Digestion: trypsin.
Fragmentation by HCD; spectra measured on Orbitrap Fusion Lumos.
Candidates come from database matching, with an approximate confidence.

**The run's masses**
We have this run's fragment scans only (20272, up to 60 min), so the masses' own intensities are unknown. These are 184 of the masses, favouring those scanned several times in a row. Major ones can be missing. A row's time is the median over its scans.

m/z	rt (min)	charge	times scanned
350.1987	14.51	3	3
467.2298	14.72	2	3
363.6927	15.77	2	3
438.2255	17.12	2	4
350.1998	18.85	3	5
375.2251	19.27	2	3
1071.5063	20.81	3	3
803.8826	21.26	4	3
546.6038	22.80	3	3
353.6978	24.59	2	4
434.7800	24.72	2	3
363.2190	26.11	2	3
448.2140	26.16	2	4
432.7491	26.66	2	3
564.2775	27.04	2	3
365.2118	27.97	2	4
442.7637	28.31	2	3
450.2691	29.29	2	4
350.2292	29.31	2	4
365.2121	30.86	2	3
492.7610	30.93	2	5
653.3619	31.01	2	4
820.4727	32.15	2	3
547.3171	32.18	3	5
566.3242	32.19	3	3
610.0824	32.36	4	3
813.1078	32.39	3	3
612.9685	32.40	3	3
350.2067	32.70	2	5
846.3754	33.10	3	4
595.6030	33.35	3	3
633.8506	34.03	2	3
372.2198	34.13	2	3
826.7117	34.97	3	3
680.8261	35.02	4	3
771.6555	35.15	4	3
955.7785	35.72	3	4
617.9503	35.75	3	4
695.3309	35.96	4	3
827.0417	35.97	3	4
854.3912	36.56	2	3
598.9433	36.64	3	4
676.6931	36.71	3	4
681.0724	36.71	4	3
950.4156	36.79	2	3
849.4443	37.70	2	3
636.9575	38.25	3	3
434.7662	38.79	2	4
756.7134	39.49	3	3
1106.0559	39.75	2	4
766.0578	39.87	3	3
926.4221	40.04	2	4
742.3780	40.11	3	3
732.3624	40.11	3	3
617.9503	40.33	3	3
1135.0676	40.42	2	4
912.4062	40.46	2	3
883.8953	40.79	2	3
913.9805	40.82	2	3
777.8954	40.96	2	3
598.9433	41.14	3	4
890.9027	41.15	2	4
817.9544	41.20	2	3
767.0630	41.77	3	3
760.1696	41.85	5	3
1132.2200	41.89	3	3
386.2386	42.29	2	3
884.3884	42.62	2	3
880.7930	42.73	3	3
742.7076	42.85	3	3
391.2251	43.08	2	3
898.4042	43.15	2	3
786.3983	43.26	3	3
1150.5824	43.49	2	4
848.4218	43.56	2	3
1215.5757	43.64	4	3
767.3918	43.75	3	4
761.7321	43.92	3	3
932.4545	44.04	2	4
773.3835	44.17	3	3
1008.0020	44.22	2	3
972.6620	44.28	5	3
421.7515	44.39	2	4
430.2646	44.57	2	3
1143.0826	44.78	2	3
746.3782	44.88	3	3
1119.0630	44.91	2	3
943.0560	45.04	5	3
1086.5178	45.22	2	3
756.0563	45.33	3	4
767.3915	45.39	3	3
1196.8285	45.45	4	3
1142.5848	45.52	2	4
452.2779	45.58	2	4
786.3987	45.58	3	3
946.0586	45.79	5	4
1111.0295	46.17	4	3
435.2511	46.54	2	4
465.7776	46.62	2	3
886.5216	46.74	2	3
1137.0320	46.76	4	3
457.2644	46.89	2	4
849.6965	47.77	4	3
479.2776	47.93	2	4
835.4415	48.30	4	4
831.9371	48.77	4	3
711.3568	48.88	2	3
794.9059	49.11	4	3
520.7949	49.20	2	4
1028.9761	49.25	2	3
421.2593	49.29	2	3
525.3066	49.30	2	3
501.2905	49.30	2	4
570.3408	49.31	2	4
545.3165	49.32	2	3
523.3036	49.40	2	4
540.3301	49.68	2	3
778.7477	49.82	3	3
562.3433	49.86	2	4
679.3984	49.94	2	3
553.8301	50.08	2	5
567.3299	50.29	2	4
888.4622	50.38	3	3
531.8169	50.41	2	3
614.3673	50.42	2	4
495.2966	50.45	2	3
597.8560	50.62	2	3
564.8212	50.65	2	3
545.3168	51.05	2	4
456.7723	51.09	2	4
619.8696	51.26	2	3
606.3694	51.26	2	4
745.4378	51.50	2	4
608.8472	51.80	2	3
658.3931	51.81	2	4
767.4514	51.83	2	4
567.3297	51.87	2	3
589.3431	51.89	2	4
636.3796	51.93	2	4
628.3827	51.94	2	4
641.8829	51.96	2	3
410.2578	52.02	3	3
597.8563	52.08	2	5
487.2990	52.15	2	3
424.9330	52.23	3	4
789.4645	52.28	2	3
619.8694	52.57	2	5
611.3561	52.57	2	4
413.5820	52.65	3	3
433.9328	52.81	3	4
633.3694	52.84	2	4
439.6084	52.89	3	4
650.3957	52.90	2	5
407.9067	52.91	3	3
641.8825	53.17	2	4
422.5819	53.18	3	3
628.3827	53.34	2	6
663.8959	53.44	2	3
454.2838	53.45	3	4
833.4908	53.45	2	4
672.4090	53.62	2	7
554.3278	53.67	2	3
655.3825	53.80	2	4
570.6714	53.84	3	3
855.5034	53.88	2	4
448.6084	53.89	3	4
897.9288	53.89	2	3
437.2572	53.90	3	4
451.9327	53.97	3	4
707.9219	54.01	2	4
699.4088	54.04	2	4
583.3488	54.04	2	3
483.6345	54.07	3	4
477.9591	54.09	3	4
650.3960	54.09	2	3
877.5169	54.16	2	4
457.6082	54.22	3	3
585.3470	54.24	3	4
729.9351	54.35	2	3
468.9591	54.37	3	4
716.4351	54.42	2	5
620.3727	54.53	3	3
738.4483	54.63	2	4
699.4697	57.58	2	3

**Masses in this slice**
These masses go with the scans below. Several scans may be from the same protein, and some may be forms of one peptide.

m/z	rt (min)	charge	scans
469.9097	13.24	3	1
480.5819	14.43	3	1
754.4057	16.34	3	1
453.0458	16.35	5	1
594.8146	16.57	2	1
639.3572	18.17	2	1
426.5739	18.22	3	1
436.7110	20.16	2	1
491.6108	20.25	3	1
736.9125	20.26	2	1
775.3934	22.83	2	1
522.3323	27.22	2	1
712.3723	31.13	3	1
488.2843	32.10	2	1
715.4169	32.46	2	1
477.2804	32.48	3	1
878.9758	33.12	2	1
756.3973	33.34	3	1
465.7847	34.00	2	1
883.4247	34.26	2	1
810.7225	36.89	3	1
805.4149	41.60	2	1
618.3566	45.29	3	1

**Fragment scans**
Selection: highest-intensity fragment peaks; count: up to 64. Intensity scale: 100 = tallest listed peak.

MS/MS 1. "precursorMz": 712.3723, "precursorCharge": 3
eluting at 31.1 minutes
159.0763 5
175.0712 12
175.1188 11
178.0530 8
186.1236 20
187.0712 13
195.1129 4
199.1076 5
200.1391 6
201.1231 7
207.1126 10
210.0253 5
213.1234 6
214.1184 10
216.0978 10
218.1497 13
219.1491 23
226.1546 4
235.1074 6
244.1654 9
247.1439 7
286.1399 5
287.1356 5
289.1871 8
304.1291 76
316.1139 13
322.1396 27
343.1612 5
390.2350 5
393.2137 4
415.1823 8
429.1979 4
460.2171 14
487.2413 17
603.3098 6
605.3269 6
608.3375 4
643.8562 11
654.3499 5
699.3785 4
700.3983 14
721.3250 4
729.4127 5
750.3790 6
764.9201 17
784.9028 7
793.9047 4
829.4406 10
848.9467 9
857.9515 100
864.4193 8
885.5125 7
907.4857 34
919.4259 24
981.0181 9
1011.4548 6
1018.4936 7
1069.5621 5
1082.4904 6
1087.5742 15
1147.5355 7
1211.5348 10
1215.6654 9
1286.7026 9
Putative peptide: SSFVGEELAKSDRPELTAAK
Probability: 99%
Interpreted peaks: y2 = 218.15, y3 = 289.19, y4 = 390.24, y7 = 729.41, y8 = 885.51, y10 = 1087.57, y11 = 1215.67, y11++ = 608.34, y12 = 1286.70, y12++ = 643.86, y13++ = 700.40, y14++ = 764.92, y15++ = 829.44, y16++ = 857.95, y17++ = 907.49, y17+++ = 605.33, y18++ = 981.02, y18+++ = 654.35, b2 = 175.07, b3 = 322.14, y2-H2O = 200.14, y2-NH3 = 201.12, y10-H2O = 1069.56, y16-H2O++ = 848.95, b3-H2O = 304.13, b5-H2O = 460.22, internal GE-CO = 159.08, internal GE = 187.07, internal SF-CO = 207.11, internal FV-CO = 219.15, internal SF = 235.11, internal FV = 247.14, internal VGE = 286.14, internal GEE = 316.11, internal VGEE = 415.18, internal GEEL = 429.20

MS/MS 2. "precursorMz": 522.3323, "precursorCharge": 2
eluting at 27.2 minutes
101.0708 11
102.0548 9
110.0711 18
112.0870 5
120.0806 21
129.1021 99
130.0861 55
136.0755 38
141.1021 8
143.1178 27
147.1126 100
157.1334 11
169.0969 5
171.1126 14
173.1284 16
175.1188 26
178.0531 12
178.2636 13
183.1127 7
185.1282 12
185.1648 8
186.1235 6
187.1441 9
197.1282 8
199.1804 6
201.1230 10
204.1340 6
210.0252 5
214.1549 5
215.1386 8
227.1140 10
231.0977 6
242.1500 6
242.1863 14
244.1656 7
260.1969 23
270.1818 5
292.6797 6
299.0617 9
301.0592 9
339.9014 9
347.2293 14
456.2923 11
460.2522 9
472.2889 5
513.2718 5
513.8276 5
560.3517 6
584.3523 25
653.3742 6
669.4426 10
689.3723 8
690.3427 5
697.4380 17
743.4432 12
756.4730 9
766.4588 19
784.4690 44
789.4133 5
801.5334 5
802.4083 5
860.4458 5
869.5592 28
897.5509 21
Putative peptide: SRVIQLSIK
Probability: 99%
Interpreted peaks: y1 = 147.11, y2 = 260.20, y3 = 347.23, b4 = 456.29, b5 = 584.35, b5++ = 292.68, b6 = 697.44, b7 = 784.47, b8 = 897.55, y1-H2O = 129.10, y1-NH3 = 130.09, y2-H2O = 242.19, b2-NH3 = 227.11, b7-H2O = 766.46, a6 = 669.44, a7 = 756.47, a8 = 869.56, imm. Q = 101.07, imm. R-NH3 = 112.09

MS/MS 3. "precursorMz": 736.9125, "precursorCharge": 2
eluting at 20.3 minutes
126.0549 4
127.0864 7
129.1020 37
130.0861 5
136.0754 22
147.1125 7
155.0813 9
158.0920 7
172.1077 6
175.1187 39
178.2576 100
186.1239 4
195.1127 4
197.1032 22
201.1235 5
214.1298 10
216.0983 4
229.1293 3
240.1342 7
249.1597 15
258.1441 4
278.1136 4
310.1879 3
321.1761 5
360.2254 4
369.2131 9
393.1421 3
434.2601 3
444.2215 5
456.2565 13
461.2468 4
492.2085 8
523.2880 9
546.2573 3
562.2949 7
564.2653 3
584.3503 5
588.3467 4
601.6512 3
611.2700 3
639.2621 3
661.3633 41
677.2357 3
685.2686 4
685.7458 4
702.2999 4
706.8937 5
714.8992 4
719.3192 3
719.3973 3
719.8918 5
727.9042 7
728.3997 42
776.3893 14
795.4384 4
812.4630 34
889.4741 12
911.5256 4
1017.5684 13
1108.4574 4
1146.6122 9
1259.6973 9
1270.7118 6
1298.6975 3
Putative peptide: GRIEKLDVTSQAR
Probability: 99%
Interpreted peaks: y1 = 175.12, y4 = 461.25, y5 = 562.29, y6 = 661.36, y7 = 776.39, y8 = 889.47, y9 = 1017.57, y10 = 1146.61, y11 = 1259.70, b2 = 214.13, b4 = 456.26, b5 = 584.35, b7 = 812.46, b8 = 911.53, b12 = 1298.70, y1-NH3 = 158.09, y2-NH3 = 229.13, y4-NH3 = 444.22, b2-NH3 = 197.10, b3-NH3 = 310.19, b7-NH3 = 795.44, a12 = 1270.71, p-H2O++ = 727.90, p-NH3++ = 728.40, internal VT = 201.12, internal SQ = 216.10, internal EK-H2O = 240.13, internal EK = 258.14

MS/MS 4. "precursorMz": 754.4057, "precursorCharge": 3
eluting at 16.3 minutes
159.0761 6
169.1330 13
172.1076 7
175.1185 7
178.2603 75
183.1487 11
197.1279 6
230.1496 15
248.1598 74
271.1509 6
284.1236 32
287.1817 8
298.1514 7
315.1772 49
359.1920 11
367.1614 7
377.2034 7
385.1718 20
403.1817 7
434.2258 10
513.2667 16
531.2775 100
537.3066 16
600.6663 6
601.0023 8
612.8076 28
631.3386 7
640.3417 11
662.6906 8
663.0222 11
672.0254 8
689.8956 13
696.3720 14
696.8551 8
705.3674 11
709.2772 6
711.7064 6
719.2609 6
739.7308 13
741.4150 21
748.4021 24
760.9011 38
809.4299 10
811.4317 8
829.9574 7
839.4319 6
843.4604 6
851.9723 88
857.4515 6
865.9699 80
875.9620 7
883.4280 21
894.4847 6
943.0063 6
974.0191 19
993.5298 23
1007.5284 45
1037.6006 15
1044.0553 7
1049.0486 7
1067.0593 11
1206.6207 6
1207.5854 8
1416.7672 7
Putative peptide: TGRPVENEGQRPAKPLPGETK
Probability: 99%
Interpreted peaks: y2 = 248.16, y3 = 377.20, y4 = 434.23, y5 = 531.28, y7 = 741.42, y10 = 1037.60, y13++ = 689.90, y15++ = 811.43, y16++ = 875.96, y18++ = 974.02, b2 = 159.08, b3 = 315.18, b6 = 640.34, b8 = 883.43, b11++ = 612.81, b13++ = 696.86, b14++ = 760.90, b15++ = 809.43, b16++ = 865.97, b18++ = 943.01, b19++ = 1007.53, y2-H2O = 230.15, y3-H2O = 359.19, y5-H2O = 513.27, b3-NH3 = 298.15, b11-NH3 = 1207.59, b16-NH3++ = 857.45, b20-H2O++ = 1049.05, a3 = 287.18, p-H2O+++ = 748.40, internal PV-CO = 169.13, internal PV = 197.13, internal PGE = 284.12, internal PGET = 385.17

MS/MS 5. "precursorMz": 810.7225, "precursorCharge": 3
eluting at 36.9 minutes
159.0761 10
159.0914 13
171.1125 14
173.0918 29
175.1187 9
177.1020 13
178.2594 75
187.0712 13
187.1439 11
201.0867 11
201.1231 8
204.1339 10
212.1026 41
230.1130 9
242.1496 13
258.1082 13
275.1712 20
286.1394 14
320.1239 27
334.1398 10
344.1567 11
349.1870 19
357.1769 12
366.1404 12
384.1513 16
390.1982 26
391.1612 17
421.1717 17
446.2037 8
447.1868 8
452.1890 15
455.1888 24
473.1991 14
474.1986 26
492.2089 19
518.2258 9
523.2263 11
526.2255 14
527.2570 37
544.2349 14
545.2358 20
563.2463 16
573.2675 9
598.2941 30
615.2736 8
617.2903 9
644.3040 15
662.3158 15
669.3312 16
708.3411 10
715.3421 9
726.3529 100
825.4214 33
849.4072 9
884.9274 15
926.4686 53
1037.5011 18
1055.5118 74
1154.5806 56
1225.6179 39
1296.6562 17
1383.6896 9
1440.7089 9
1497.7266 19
Putative peptide: ATGFDAVAAEGGSAAVETVGAAHDAGK
Probability: 99%
Interpreted peaks: y2 = 204.13, y3 = 275.17, y4 = 390.20, y5 = 527.26, y6 = 598.29, y7 = 669.33, y8 = 726.35, y9 = 825.42, y10 = 926.47, y11 = 1055.51, y12 = 1154.58, y13 = 1225.62, y14 = 1296.66, y15 = 1383.69, y16 = 1440.71, y17 = 1497.73, y19++ = 849.41, y20++ = 884.93, b2 = 173.09, b3 = 230.11, b5 = 492.21, b6 = 563.25, b7 = 662.32, y8-H2O = 708.34, y11-H2O = 1037.50, b3-H2O = 212.10, b5-H2O = 474.20, b6-H2O = 545.24, b7-H2O = 644.30, b8-H2O = 715.34, internal TG = 159.08, internal AV = 171.11, internal DA = 187.07, internal AE = 201.09, internal TV = 201.12, internal AVA = 242.15, internal AEG = 258.11, internal DAV = 286.14, internal GFD = 320.12, internal FDA = 334.14, internal DAVA = 357.18, internal GFDA = 391.16, internal TGFD = 421.17

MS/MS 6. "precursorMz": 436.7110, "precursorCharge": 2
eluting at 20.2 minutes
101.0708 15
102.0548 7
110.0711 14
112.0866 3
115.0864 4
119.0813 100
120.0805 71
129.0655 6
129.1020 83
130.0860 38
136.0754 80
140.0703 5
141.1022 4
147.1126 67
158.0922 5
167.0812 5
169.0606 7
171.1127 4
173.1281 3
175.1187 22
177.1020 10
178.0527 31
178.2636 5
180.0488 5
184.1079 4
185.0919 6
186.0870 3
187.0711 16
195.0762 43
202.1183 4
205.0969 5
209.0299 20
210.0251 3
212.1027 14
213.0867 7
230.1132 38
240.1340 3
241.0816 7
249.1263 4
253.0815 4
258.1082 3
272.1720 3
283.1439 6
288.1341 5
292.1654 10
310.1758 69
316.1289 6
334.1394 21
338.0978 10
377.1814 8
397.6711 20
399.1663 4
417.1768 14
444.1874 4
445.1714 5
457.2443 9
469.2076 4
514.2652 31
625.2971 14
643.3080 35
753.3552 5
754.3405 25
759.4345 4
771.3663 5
Putative peptide: TQEGFYK
Probability: 99%
Interpreted peaks: y1 = 147.11, y2 = 310.18, y3 = 457.24, y4 = 514.27, y5 = 643.31, y6 = 771.37, b2 = 230.11, y1-H2O = 129.10, y1-NH3 = 130.09, y2-H2O = 292.17, y4-NH3++ = 249.13, y5-H2O = 625.30, y6-H2O = 753.36, y6-NH3 = 754.34, y6-H2O++ = 377.18, b2-H2O = 212.10, b2-NH3 = 213.09, a2 = 202.12, internal EG-H2O = 169.06, internal GF-CO = 177.10, internal EG = 187.07, internal GF = 205.10, internal QE = 258.11, internal EGF-H2O = 316.13, internal EGF = 334.14, imm. Q = 101.07, imm. E = 102.05, imm. F = 120.08, imm. Y = 136.08

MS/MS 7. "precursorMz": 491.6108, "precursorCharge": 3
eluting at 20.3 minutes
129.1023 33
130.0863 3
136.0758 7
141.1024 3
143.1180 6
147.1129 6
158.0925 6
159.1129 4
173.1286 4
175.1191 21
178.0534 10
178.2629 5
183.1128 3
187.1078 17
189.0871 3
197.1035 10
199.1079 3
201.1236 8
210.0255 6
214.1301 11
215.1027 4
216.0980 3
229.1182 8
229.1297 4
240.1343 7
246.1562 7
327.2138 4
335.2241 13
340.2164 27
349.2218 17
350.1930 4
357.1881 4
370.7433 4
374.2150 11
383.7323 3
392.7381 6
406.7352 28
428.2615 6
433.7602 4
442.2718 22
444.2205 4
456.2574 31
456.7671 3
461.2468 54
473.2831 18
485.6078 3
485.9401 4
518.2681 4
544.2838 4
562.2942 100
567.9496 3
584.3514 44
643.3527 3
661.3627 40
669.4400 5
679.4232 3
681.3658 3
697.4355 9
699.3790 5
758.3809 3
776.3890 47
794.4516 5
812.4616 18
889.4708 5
Same neutral mass as scan 3, in a different charge state and at about the same time. Recurring here: scan 3's b5, b7, y1, y4, y5, y6, y7 and y8.
Putative peptide: GRIEKLDVTSQAR
Probability: 99%
Interpreted peaks: y1 = 175.12, y2 = 246.16, y3 = 374.22, y4 = 461.25, y5 = 562.29, y6 = 661.36, y7 = 776.39, y8 = 889.47, b2 = 214.13, b3 = 327.21, b4 = 456.26, b5 = 584.35, b6 = 697.44, b6++ = 349.22, b7 = 812.46, b7++ = 406.74, y1-NH3 = 158.09, y2-NH3 = 229.13, y3-NH3 = 357.19, y4-NH3 = 444.22, y5-H2O = 544.28, y6-H2O = 643.35, y7-H2O = 758.38, b2-NH3 = 197.10, b6-H2O = 679.42, b6-H2O++ = 340.22, b7-H2O = 794.45, a4 = 428.26, a6 = 669.44, p-H2O+++ = 485.61, p-NH3+++ = 485.94, internal VT-CO = 173.13, internal VT-H2O = 183.11, internal DV-CO = 187.11, internal TS = 189.09, internal VT = 201.12, internal DV = 215.10, internal SQ = 216.10, internal LD = 229.12

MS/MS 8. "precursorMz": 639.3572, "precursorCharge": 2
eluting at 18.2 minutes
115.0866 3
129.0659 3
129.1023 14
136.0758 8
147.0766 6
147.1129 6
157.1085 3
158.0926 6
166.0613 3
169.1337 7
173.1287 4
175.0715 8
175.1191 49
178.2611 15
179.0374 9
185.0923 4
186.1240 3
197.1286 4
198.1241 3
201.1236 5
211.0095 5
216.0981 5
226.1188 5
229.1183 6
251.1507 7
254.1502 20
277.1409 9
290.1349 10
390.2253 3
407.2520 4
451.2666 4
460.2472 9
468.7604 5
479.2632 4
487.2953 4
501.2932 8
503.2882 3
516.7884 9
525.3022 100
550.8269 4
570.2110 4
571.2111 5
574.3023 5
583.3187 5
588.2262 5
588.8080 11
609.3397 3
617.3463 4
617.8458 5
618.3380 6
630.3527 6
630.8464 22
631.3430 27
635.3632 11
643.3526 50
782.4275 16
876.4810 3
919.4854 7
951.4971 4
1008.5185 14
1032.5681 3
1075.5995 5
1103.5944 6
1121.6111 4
Putative peptide: IDIHRPAQTAR
Probability: 99%
Interpreted peaks: y1 = 175.12, y6 = 643.35, y8++ = 468.76, y9++ = 525.30, b2 = 229.12, b4 = 479.26, b5 = 635.36, b9 = 1032.57, b9++ = 516.79, b10 = 1103.59, y1-H2O = 157.11, y1-NH3 = 158.09, y7-NH3 = 782.43, y8-NH3 = 919.49, y8-NH3++ = 460.25, y10-NH3++ = 574.30, b5-H2O = 617.35, b5-NH3 = 618.34, a2 = 201.12, a4 = 451.27, a10 = 1075.60, p-H2O++ = 630.35, p-NH3++ = 630.85, internal IH = 251.15, internal IHR = 407.25, p-NH3++ iso1 = 631.34

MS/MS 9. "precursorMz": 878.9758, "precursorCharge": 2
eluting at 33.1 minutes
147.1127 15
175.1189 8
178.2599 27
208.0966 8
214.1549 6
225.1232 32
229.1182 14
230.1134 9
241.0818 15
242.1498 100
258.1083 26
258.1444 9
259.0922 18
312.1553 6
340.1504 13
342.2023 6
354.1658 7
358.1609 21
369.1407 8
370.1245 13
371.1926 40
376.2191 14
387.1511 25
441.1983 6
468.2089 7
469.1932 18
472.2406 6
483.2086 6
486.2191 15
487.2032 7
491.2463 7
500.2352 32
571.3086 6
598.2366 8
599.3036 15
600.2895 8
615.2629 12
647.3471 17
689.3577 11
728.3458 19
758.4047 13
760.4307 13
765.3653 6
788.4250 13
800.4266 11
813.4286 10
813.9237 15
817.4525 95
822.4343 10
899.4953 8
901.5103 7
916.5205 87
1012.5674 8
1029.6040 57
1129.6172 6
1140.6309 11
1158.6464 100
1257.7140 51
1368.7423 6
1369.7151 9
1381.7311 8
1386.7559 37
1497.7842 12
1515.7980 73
Putative peptide: IQEEVEIVGLRDTQK
Probability: 99%
Interpreted peaks: y1 = 147.11, y3 = 376.22, y4 = 491.25, y5 = 647.35, y6 = 760.43, y7 = 817.45, y8 = 916.52, y9 = 1029.60, y10 = 1158.65, y11 = 1257.71, y12 = 1386.76, y13 = 1515.80, y13++ = 758.40, y14++ = 822.43, b2 = 242.15, b3 = 371.19, b4 = 500.24, b5 = 599.30, b6 = 728.35, b12 = 1381.73, y2-NH3 = 258.14, y7-NH3 = 800.43, y8-NH3 = 899.50, y10-H2O = 1140.63, y10-NH3++ = 571.31, y12-H2O = 1368.74, y13-H2O = 1497.78, y14-H2O++ = 813.43, y14-NH3++ = 813.92, b2-NH3 = 225.12, b3-NH3 = 354.17, b4-NH3 = 483.21, a2 = 214.15, a4 = 472.24, internal EV = 229.12, internal TQ = 230.11, internal EE-H2O = 241.08, internal QE = 258.11, internal EE = 259.09, internal EEV-H2O = 340.15, internal VEI = 342.20, internal EEV = 358.16, internal QEE-H2O = 369.14, internal QEE = 387.15, internal QEEV = 486.22, internal EEVE = 487.20

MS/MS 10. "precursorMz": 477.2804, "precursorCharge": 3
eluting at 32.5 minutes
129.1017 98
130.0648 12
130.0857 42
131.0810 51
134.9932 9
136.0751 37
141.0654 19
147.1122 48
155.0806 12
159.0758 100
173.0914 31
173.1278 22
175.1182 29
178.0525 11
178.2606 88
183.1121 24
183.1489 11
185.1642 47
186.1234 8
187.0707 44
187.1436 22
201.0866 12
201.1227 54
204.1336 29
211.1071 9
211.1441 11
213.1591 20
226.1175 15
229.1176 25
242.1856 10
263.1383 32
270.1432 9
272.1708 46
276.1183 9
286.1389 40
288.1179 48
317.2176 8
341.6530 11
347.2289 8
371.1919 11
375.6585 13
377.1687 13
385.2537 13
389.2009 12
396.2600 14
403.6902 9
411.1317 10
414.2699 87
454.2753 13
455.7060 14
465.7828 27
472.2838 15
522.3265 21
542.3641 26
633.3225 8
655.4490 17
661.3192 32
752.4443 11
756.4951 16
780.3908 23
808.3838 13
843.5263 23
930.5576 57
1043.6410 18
Putative peptide: TGEVLSSTLKPLGK
Probability: 99%
Interpreted peaks: y1 = 147.11, y2 = 204.13, y3 = 317.22, y4 = 414.27, y5 = 542.36, y6 = 655.45, y7 = 756.50, y8 = 843.53, y9 = 930.56, y9++ = 465.78, y10 = 1043.64, y10++ = 522.33, b2 = 159.08, b3 = 288.12, y1-H2O = 129.10, y1-NH3 = 130.09, y2-H2O = 186.12, y4-H2O = 396.26, b2-H2O = 141.07, a2 = 131.08, internal SST = 276.12, internal GEV = 286.14, internal LSST = 389.20

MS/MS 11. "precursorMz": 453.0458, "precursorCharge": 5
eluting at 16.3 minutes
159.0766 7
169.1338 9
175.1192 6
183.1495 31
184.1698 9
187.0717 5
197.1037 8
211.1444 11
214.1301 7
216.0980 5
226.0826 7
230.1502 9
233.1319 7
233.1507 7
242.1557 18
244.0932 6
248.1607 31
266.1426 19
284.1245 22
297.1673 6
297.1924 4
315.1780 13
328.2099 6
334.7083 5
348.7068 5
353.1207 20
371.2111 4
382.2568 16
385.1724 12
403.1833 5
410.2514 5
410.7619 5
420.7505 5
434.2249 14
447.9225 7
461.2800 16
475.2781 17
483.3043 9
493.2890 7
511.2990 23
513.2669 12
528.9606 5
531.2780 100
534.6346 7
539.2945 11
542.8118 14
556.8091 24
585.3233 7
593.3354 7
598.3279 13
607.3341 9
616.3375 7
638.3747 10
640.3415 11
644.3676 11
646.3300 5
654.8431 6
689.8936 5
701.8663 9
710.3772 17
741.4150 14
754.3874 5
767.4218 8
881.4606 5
The same neutral mass as scan 4, in a different charge state and at about the same time. Recurring here: that scan's b2, b3, b6, y2, y4, y5, y7 and y13++.
Putative peptide: TGRPVENEGQRPAKPLPGETK
Probability: 99%
Interpreted peaks: y2 = 248.16, y4 = 434.22, y5 = 531.28, y5++ = 266.14, y6 = 644.37, y7 = 741.42, y7++ = 371.21, y13++ = 689.89, b2 = 159.08, b3 = 315.18, b5 = 511.30, b6 = 640.34, b7 = 754.39, y2-H2O = 230.15, y5-H2O = 513.27, b3-H2O = 297.17, b5-H2O = 493.29, a5 = 483.30, internal PGE = 284.12, internal PAK = 297.19, internal PGET = 385.17, internal GRPV = 410.25

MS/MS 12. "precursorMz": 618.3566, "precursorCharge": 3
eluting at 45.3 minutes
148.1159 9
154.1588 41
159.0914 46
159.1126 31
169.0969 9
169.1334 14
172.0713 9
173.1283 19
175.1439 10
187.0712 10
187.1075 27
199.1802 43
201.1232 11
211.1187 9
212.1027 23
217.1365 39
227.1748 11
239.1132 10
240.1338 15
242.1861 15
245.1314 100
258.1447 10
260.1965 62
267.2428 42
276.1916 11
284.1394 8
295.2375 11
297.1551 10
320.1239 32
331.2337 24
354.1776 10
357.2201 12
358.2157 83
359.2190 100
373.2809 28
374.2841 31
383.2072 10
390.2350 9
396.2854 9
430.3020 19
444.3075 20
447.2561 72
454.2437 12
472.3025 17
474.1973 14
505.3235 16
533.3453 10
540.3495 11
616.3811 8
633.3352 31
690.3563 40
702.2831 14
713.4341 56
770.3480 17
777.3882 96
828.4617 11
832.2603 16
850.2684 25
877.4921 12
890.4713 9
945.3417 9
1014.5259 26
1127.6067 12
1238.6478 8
Putative peptide: VSLGLKQLGEDPWVAIK
Probability: 99%
Interpreted peaks: y2 = 260.20, y3 = 331.23, y4 = 430.30, y5 = 616.38, y6 = 713.43, y7 = 828.46, y9 = 1014.53, y10 = 1127.61, y16++ = 877.49, b2 = 187.11, y2-H2O = 242.19, y11-NH3 = 1238.65, b2-H2O = 169.10, a2 = 159.11, internal SLG-H2O = 240.13, internal SLG = 258.14, internal PWV = 383.21, internal PWVA = 454.24, imm. W = 159.09

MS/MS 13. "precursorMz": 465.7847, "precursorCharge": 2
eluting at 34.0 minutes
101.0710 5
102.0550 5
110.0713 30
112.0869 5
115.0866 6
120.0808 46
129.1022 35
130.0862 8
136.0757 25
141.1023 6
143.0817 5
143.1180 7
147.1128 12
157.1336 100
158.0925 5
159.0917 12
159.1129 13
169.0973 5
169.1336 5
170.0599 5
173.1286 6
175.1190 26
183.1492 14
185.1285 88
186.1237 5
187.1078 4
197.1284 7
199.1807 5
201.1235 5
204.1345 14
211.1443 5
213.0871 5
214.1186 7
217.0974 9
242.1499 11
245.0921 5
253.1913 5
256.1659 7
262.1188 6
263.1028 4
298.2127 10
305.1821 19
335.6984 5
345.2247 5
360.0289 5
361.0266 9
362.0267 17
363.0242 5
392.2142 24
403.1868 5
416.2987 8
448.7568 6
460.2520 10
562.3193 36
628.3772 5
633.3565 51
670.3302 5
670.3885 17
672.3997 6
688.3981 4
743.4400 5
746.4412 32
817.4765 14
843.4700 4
Putative peptide: LALAGLSTGK
Probability: 99%
Interpreted peaks: y1 = 147.11, y2 = 204.13, y3 = 305.18, y4 = 392.21, y6 = 562.32, y7 = 633.36, y8 = 746.44, y9 = 817.48, b2 = 185.13, b3 = 298.21, y1-H2O = 129.10, y1-NH3 = 130.09, y2-H2O = 186.12, y2-NH3 = 187.11, a2 = 157.13, internal LS-CO = 173.13, internal LS = 201.12, internal LAG = 242.15, internal ALA = 256.17

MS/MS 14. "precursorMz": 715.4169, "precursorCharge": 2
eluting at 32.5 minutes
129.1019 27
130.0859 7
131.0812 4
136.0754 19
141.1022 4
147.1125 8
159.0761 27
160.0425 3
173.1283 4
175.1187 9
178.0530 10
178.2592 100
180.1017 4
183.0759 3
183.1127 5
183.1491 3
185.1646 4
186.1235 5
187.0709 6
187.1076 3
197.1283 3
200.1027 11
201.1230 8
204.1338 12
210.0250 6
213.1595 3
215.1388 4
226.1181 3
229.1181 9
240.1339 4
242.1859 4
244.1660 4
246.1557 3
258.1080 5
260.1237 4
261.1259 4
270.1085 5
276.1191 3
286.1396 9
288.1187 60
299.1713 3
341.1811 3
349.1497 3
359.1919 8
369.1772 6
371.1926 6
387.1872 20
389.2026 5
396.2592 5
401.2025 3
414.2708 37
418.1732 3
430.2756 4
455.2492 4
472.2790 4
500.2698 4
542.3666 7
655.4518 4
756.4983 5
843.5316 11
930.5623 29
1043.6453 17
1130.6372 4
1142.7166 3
Same neutral mass as scan 10, at another charge and at about the same time. Recurring here: scan 10's y2, y4, y5, y6, y7, y8, y9 and y10.
Putative peptide: TGEVLSSTLKPLGK
Probability: 99%
Interpreted peaks: y1 = 147.11, y2 = 204.13, y4 = 414.27, y5 = 542.37, y6 = 655.45, y7 = 756.50, y8 = 843.53, y9 = 930.56, y10 = 1043.65, y11 = 1142.72, b2 = 159.08, b3 = 288.12, b4 = 387.19, b5 = 500.27, y1-H2O = 129.10, y1-NH3 = 130.09, y2-H2O = 186.12, y2-NH3 = 187.11, y4-H2O = 396.26, b3-H2O = 270.11, b4-H2O = 369.18, a2 = 131.08, a3 = 260.12, a4 = 359.19, a5 = 472.28, internal LS-CO = 173.13, internal LS-H2O = 183.11, internal VL-CO = 185.16, internal GE = 187.07, internal TL-H2O = 197.13, internal LS = 201.12, internal VL = 213.16, internal TL = 215.14, internal EV = 229.12, internal LK = 242.19, internal SST-H2O = 258.11, internal SST = 276.12, internal GEV = 286.14, internal LSST = 389.20

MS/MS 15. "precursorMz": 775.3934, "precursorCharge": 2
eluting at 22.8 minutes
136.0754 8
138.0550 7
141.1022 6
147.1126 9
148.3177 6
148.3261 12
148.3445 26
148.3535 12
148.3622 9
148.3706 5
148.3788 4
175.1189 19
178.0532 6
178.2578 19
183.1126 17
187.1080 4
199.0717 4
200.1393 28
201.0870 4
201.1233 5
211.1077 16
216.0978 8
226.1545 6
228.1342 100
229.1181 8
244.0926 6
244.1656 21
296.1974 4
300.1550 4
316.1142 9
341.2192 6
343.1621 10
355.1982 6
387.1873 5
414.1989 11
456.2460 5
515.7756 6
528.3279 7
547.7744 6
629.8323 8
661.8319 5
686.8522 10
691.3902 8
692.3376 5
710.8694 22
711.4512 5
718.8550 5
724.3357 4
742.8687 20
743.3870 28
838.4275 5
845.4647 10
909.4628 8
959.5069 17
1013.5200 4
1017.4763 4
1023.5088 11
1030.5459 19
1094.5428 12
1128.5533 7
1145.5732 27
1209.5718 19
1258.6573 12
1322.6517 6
Putative peptide: INIDANAM(+15.99)YRQPK
Probability: 99%
Interpreted peaks: y1 = 147.11, y2 = 244.17, y4 = 528.33, y5 = 691.39, y6 = 838.43, y7 = 909.46, y8 = 1023.51, y9 = 1094.54, y9++ = 547.77, y10 = 1209.57, y11 = 1322.65, y11++ = 661.83, y12++ = 718.86, b2 = 228.13, b3 = 341.22, b4 = 456.25, y2-H2O = 226.15, y3-NH3 = 355.20, y7-CH4SO = 845.46, y8-CH4SO = 959.51, y9-CH4SO = 1030.55, y9-CH4SO++ = 515.78, y10-CH4SO = 1145.57, y11-CH4SO = 1258.66, y11-CH4SO++ = 629.83, y12-CH4SO++ = 686.85, b2-NH3 = 211.11, a2 = 200.14, internal IDA = 300.16, internal NID = 343.16, internal NIDA = 414.20, imm. Y = 136.08

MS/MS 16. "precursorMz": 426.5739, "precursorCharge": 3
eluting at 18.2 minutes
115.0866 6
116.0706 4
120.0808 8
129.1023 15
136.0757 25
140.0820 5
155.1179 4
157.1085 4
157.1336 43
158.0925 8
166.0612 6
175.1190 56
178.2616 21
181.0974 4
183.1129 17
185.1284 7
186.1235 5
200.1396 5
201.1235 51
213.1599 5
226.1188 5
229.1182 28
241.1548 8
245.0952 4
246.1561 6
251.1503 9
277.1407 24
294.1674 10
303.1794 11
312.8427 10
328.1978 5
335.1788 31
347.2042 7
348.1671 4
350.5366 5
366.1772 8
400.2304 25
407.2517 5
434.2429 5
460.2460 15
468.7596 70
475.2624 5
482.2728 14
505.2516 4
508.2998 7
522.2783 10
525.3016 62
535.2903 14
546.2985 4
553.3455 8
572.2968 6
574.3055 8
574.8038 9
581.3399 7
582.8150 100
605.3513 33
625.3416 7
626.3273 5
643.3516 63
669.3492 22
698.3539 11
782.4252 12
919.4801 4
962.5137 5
Same neutral mass as scan 8, at another charge and at about the same time. Recurring here: scan 8's b2, y1, y6, y8++ and y9++.
Putative peptide: IDIHRPAQTAR
Probability: 99%
Interpreted peaks: y1 = 175.12, y2 = 246.16, y3 = 347.20, y4 = 475.26, y5 = 546.30, y6 = 643.35, y7++ = 400.23, y8++ = 468.76, y8+++ = 312.84, y9++ = 525.30, y9+++ = 350.54, y10++ = 582.82, b2 = 229.12, y1-H2O = 157.11, y1-NH3 = 158.09, y6-H2O = 625.34, y6-NH3 = 626.33, y7-NH3 = 782.43, y8-NH3 = 919.48, y8-NH3++ = 460.25, y10-NH3++ = 574.31, a2 = 201.12, internal IH = 251.15, internal HR = 294.17, internal DIH = 366.18, internal IHR = 407.25, internal DIHR = 522.28, y10-NH3++ iso1 = 574.80

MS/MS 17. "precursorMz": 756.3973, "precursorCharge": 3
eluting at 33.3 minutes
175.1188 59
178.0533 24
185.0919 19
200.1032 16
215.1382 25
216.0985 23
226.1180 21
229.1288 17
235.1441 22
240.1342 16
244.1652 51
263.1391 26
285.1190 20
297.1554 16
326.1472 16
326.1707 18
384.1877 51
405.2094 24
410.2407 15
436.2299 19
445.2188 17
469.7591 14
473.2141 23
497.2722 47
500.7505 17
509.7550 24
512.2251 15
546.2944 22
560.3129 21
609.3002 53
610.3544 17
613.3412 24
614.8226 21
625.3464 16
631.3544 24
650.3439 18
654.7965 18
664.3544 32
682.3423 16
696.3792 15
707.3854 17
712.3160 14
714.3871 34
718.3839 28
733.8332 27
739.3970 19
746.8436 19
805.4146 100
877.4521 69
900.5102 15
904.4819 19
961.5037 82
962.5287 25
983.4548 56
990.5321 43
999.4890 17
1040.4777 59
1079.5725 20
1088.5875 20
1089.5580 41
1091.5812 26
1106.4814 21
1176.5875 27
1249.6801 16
Putative peptide: no peptide assigned

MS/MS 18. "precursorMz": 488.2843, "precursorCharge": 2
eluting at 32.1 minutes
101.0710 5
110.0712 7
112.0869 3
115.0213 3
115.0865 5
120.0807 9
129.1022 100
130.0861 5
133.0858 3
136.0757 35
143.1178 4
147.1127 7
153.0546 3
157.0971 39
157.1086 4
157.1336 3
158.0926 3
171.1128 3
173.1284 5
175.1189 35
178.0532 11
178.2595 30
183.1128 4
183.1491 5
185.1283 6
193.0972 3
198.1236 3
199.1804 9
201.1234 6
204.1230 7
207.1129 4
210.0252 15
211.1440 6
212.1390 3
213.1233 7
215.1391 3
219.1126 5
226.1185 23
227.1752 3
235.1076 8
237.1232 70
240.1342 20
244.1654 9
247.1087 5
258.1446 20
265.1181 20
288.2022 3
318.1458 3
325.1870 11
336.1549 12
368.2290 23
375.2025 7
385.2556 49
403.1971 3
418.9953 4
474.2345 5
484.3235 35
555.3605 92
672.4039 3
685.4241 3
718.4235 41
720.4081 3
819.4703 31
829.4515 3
Putative peptide: GVTYAVPLR
Probability: 99%
Interpreted peaks: y1 = 175.12, y2 = 288.20, y3 = 385.26, y4 = 484.32, y5 = 555.36, y6 = 718.42, y7 = 819.47, b2 = 157.10, b3 = 258.14, y1-H2O = 157.11, y1-NH3 = 158.09, y3-NH3 = 368.23, b3-H2O = 240.13, b4-H2O = 403.20, b5-H2O = 474.23, a2 = 129.10, internal AV-CO = 143.12, internal AV = 171.11, internal VT-CO = 173.13, internal VT-H2O = 183.11, internal PL-CO = 183.15, internal VT = 201.12, internal YA-CO = 207.11, internal PL = 211.14, internal YA = 235.11, internal TY-CO = 237.12, internal TY-H2O = 247.11, internal TY = 265.12, internal TYA-H2O = 318.15, internal TYA = 336.15, imm. R-NH3 = 112.09, imm. Y = 136.08

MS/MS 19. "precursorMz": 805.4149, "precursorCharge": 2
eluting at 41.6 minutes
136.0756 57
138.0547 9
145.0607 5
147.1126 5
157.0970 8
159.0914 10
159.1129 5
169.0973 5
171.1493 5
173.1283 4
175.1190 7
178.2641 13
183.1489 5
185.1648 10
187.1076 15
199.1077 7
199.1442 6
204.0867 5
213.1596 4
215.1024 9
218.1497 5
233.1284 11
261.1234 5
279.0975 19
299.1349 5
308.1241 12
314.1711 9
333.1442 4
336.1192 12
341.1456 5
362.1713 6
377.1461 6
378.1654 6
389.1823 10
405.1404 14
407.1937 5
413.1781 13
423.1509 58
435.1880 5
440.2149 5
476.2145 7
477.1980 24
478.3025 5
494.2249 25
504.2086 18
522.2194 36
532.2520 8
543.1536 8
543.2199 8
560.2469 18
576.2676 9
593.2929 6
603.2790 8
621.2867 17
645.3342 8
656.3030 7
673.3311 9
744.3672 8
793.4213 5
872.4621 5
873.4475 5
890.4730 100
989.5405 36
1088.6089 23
Putative peptide: SGYDVVVPSNNFLAK
Probability: 99%
Interpreted peaks: y1 = 147.11, y2 = 218.15, y4 = 478.30, y7 = 793.42, y8 = 890.47, y9 = 989.54, y10 = 1088.61, b2 = 145.06, b3 = 308.12, b4 = 423.15, b5 = 522.22, b6 = 621.29, y8-H2O = 872.46, y8-NH3 = 873.45, b4-H2O = 405.14, b5-H2O = 504.21, b6-H2O = 603.28, a5 = 494.22, a6 = 593.29, internal VV-CO = 171.15, internal DV-CO = 187.11, internal VV = 199.14, internal DV = 215.10, internal YD = 279.10, internal PSN = 299.13, internal DVV = 314.17, internal GYD = 336.12, internal YDV = 378.17, internal PSNN = 413.18, internal GYDV = 435.19, internal PSNNF = 560.25, internal PSNNFL = 673.33, imm. Y = 136.08

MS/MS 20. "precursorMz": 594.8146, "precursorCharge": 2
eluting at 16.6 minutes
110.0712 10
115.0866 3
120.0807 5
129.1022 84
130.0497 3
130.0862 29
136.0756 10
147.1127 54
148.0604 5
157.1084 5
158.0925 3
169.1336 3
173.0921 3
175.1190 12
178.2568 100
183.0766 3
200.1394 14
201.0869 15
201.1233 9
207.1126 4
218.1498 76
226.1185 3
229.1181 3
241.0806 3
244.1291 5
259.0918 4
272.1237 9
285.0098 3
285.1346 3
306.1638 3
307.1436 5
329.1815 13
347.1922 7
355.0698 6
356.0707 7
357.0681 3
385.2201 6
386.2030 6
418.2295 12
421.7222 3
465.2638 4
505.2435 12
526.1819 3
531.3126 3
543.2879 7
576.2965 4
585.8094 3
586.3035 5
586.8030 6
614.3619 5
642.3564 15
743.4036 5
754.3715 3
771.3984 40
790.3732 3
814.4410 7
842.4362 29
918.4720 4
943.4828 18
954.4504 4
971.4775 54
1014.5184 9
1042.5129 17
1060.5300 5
Putative peptide: RVEASVEAQ(+0.98)AK
Probability: 99%
Interpreted peaks: y1 = 147.11, y2 = 218.15, y3 = 347.19, y4 = 418.23, b3 = 385.22, b5 = 543.29, b6 = 642.36, b7 = 771.40, b7++ = 386.20, b8 = 842.44, b8++ = 421.72, b9 = 971.48, b10 = 1042.51, y1-H2O = 129.10, y1-NH3 = 130.09, y2-H2O = 200.14, y2-NH3 = 201.12, y3-H2O = 329.18, y10-H2O = 1014.52, b7-NH3 = 754.37, b9-NH3 = 954.45, a6 = 614.36, a7 = 743.40, a8 = 814.44, a9 = 943.48, p-H2O++ = 585.81, p-NH3++ = 586.30, internal EA-CO = 173.09, internal EA-H2O = 183.08, internal EA = 201.09, internal VE = 229.12, internal AQ(+0.98)A = 272.12, p-NH3++ iso1 = 586.80

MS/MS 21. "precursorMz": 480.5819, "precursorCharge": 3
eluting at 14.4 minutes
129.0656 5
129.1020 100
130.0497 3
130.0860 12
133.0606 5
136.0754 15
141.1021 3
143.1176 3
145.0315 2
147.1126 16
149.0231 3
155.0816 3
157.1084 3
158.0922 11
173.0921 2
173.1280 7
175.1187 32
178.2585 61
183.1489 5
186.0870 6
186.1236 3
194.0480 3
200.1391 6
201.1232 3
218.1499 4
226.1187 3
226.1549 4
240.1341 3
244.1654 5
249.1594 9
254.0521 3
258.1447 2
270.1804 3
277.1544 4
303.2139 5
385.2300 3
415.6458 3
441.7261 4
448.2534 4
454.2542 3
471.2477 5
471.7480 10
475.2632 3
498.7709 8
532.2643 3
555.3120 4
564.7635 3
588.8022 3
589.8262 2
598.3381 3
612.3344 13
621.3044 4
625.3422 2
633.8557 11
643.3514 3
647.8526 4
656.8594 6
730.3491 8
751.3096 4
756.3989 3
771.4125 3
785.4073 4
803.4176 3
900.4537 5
Putative peptide: AKLYEQEM(+15.99)QKR
Probability: 50%
Other contenders: ISGSDARQLYAMK [15%]; something unlisted [35%]
More than one sequence is compatible with the scan.
Interpreted peaks (best match): y1 = 175.12, y2 = 303.21, b2 = 200.14, y1-H2O = 157.11, y1-NH3 = 158.09, y5-CH4SO = 643.35, y6-CH4SO = 771.41, y7-CH4SO = 900.45, imm. Y = 136.08

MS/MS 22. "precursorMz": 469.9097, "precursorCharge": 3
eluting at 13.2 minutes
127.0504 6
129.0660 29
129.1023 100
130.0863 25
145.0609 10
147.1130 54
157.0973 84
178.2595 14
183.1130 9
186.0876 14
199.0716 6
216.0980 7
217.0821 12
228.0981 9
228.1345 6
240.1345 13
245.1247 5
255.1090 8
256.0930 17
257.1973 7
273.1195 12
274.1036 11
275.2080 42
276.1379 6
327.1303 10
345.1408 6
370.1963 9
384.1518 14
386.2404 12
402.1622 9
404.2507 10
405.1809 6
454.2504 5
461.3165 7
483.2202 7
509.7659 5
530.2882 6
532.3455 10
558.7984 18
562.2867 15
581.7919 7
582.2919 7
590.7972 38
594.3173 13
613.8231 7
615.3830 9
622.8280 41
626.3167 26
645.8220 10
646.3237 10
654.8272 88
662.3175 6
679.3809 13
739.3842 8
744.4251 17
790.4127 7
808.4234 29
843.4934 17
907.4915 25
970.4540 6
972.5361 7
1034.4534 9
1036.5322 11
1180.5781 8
Putative peptide: VGAGSEVEM(+15.99)KEKK
Probability: 99%
Interpreted peaks: y1 = 147.11, y2 = 275.21, y3 = 404.25, y4 = 532.35, y5 = 679.38, y6 = 808.42, y7 = 907.49, y7++ = 454.25, y8 = 1036.53, y9++ = 562.29, y10 = 1180.58, y10++ = 590.80, y11++ = 626.32, y12++ = 654.83, b2 = 157.10, b3 = 228.13, y1-NH3 = 130.09, y2-H2O = 257.20, y3-H2O = 386.24, y5-CH4SO = 615.38, y6-CH4SO = 744.43, y6-H2O = 790.41, y7-CH4SO = 843.49, y8-CH4SO = 972.54, y8-H2O++ = 509.77, y9-CH4SO++ = 530.29, y10-CH4SO++ = 558.80, y10-H2O++ = 581.79, y11-CH4SO++ = 594.32, y12-CH4SO++ = 622.83, y12-H2O++ = 645.82, b6-H2O = 483.22, b7-H2O = 582.29, a2 = 129.10, internal GS-H2O = 127.05, internal GA = 129.07, internal GS = 145.06, internal GAG = 186.09, internal SE-H2O = 199.07, internal AGS = 216.10, internal SE = 217.08, internal GSE-H2O = 256.09, internal GAGS = 273.12, internal GSE = 274.10, internal M(+15.99)K = 276.14, internal AGSE = 345.14, internal EM(+15.99)K = 405.18, y12-H2O++ iso1 = 646.32

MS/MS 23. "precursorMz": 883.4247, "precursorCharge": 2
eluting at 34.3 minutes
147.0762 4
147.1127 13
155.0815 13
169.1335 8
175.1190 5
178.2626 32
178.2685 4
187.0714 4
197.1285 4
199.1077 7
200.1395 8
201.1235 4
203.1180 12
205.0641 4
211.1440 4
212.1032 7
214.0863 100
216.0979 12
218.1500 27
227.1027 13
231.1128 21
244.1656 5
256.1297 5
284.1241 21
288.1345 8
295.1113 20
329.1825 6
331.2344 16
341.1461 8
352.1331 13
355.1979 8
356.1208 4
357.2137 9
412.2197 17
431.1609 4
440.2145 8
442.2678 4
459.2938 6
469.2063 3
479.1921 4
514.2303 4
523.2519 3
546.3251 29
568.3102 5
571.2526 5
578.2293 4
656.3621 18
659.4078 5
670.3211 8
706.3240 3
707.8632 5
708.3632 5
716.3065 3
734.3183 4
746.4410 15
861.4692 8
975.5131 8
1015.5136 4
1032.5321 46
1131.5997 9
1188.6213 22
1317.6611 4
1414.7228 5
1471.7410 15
Putative peptide: FM(+15.99)GPEGVGNDSISQIAK
Probability: 99%
Interpreted peaks: y1 = 147.11, y2 = 218.15, y3 = 331.23, y4 = 459.29, y5 = 546.33, y6 = 659.41, y7 = 746.44, y8 = 861.47, y9 = 975.51, y10 = 1032.53, y11 = 1131.60, y12 = 1188.62, y13 = 1317.66, y14 = 1414.72, y14++ = 707.86, y15 = 1471.74, b2 = 295.11, b3 = 352.13, b5 = 578.23, b7 = 734.32, y2-H2O = 200.14, y2-NH3 = 201.12, y4-NH3 = 442.27, y10-NH3 = 1015.51, b2-CH4SO = 231.11, b3-CH4SO = 288.13, b5-CH4SO = 514.23, b6-CH4SO = 571.25, b7-CH4SO = 670.32, b7-H2O = 716.31, a7 = 706.32, internal GP = 155.08, internal EG = 187.07, internal PE-CO = 199.11, internal M(+15.99)G = 205.06, internal SQ = 216.10, internal PE = 227.10, internal GPE = 284.12, internal ISQ = 329.18, internal GPEG = 341.15, internal M(+15.99)GPE = 431.16, internal PEGVG = 440.21, y14++ iso1 = 708.36

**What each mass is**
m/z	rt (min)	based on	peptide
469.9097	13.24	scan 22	VGAGSEVEM(+15.99)KEKK
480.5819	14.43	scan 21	AKLYEQEM(+15.99)QKR (uncertain)
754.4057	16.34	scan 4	TGRPVENEGQRPAKPLPGETK
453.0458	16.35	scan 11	TGRPVENEGQRPAKPLPGETK
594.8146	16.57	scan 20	RVEASVEAQ(+0.98)AK
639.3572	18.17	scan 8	IDIHRPAQTAR
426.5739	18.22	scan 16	IDIHRPAQTAR
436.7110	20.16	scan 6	TQEGFYK
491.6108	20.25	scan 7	GRIEKLDVTSQAR
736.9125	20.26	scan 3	GRIEKLDVTSQAR
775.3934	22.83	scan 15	INIDANAM(+15.99)YRQPK
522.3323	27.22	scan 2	SRVIQLSIK
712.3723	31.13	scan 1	SSFVGEELAKSDRPELTAAK
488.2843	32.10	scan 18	GVTYAVPLR
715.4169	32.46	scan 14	TGEVLSSTLKPLGK
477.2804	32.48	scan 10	TGEVLSSTLKPLGK
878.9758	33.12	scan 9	IQEEVEIVGLRDTQK
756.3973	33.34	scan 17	unknown
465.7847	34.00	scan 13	LALAGLSTGK
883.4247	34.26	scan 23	FM(+15.99)GPEGVGNDSISQIAK
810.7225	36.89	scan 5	ATGFDAVAAEGGSAAVETVGAAHDAGK
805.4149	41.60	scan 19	SGYDVVVPSNNFLAK
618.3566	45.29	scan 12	VSLGLKQLGEDPWVAIK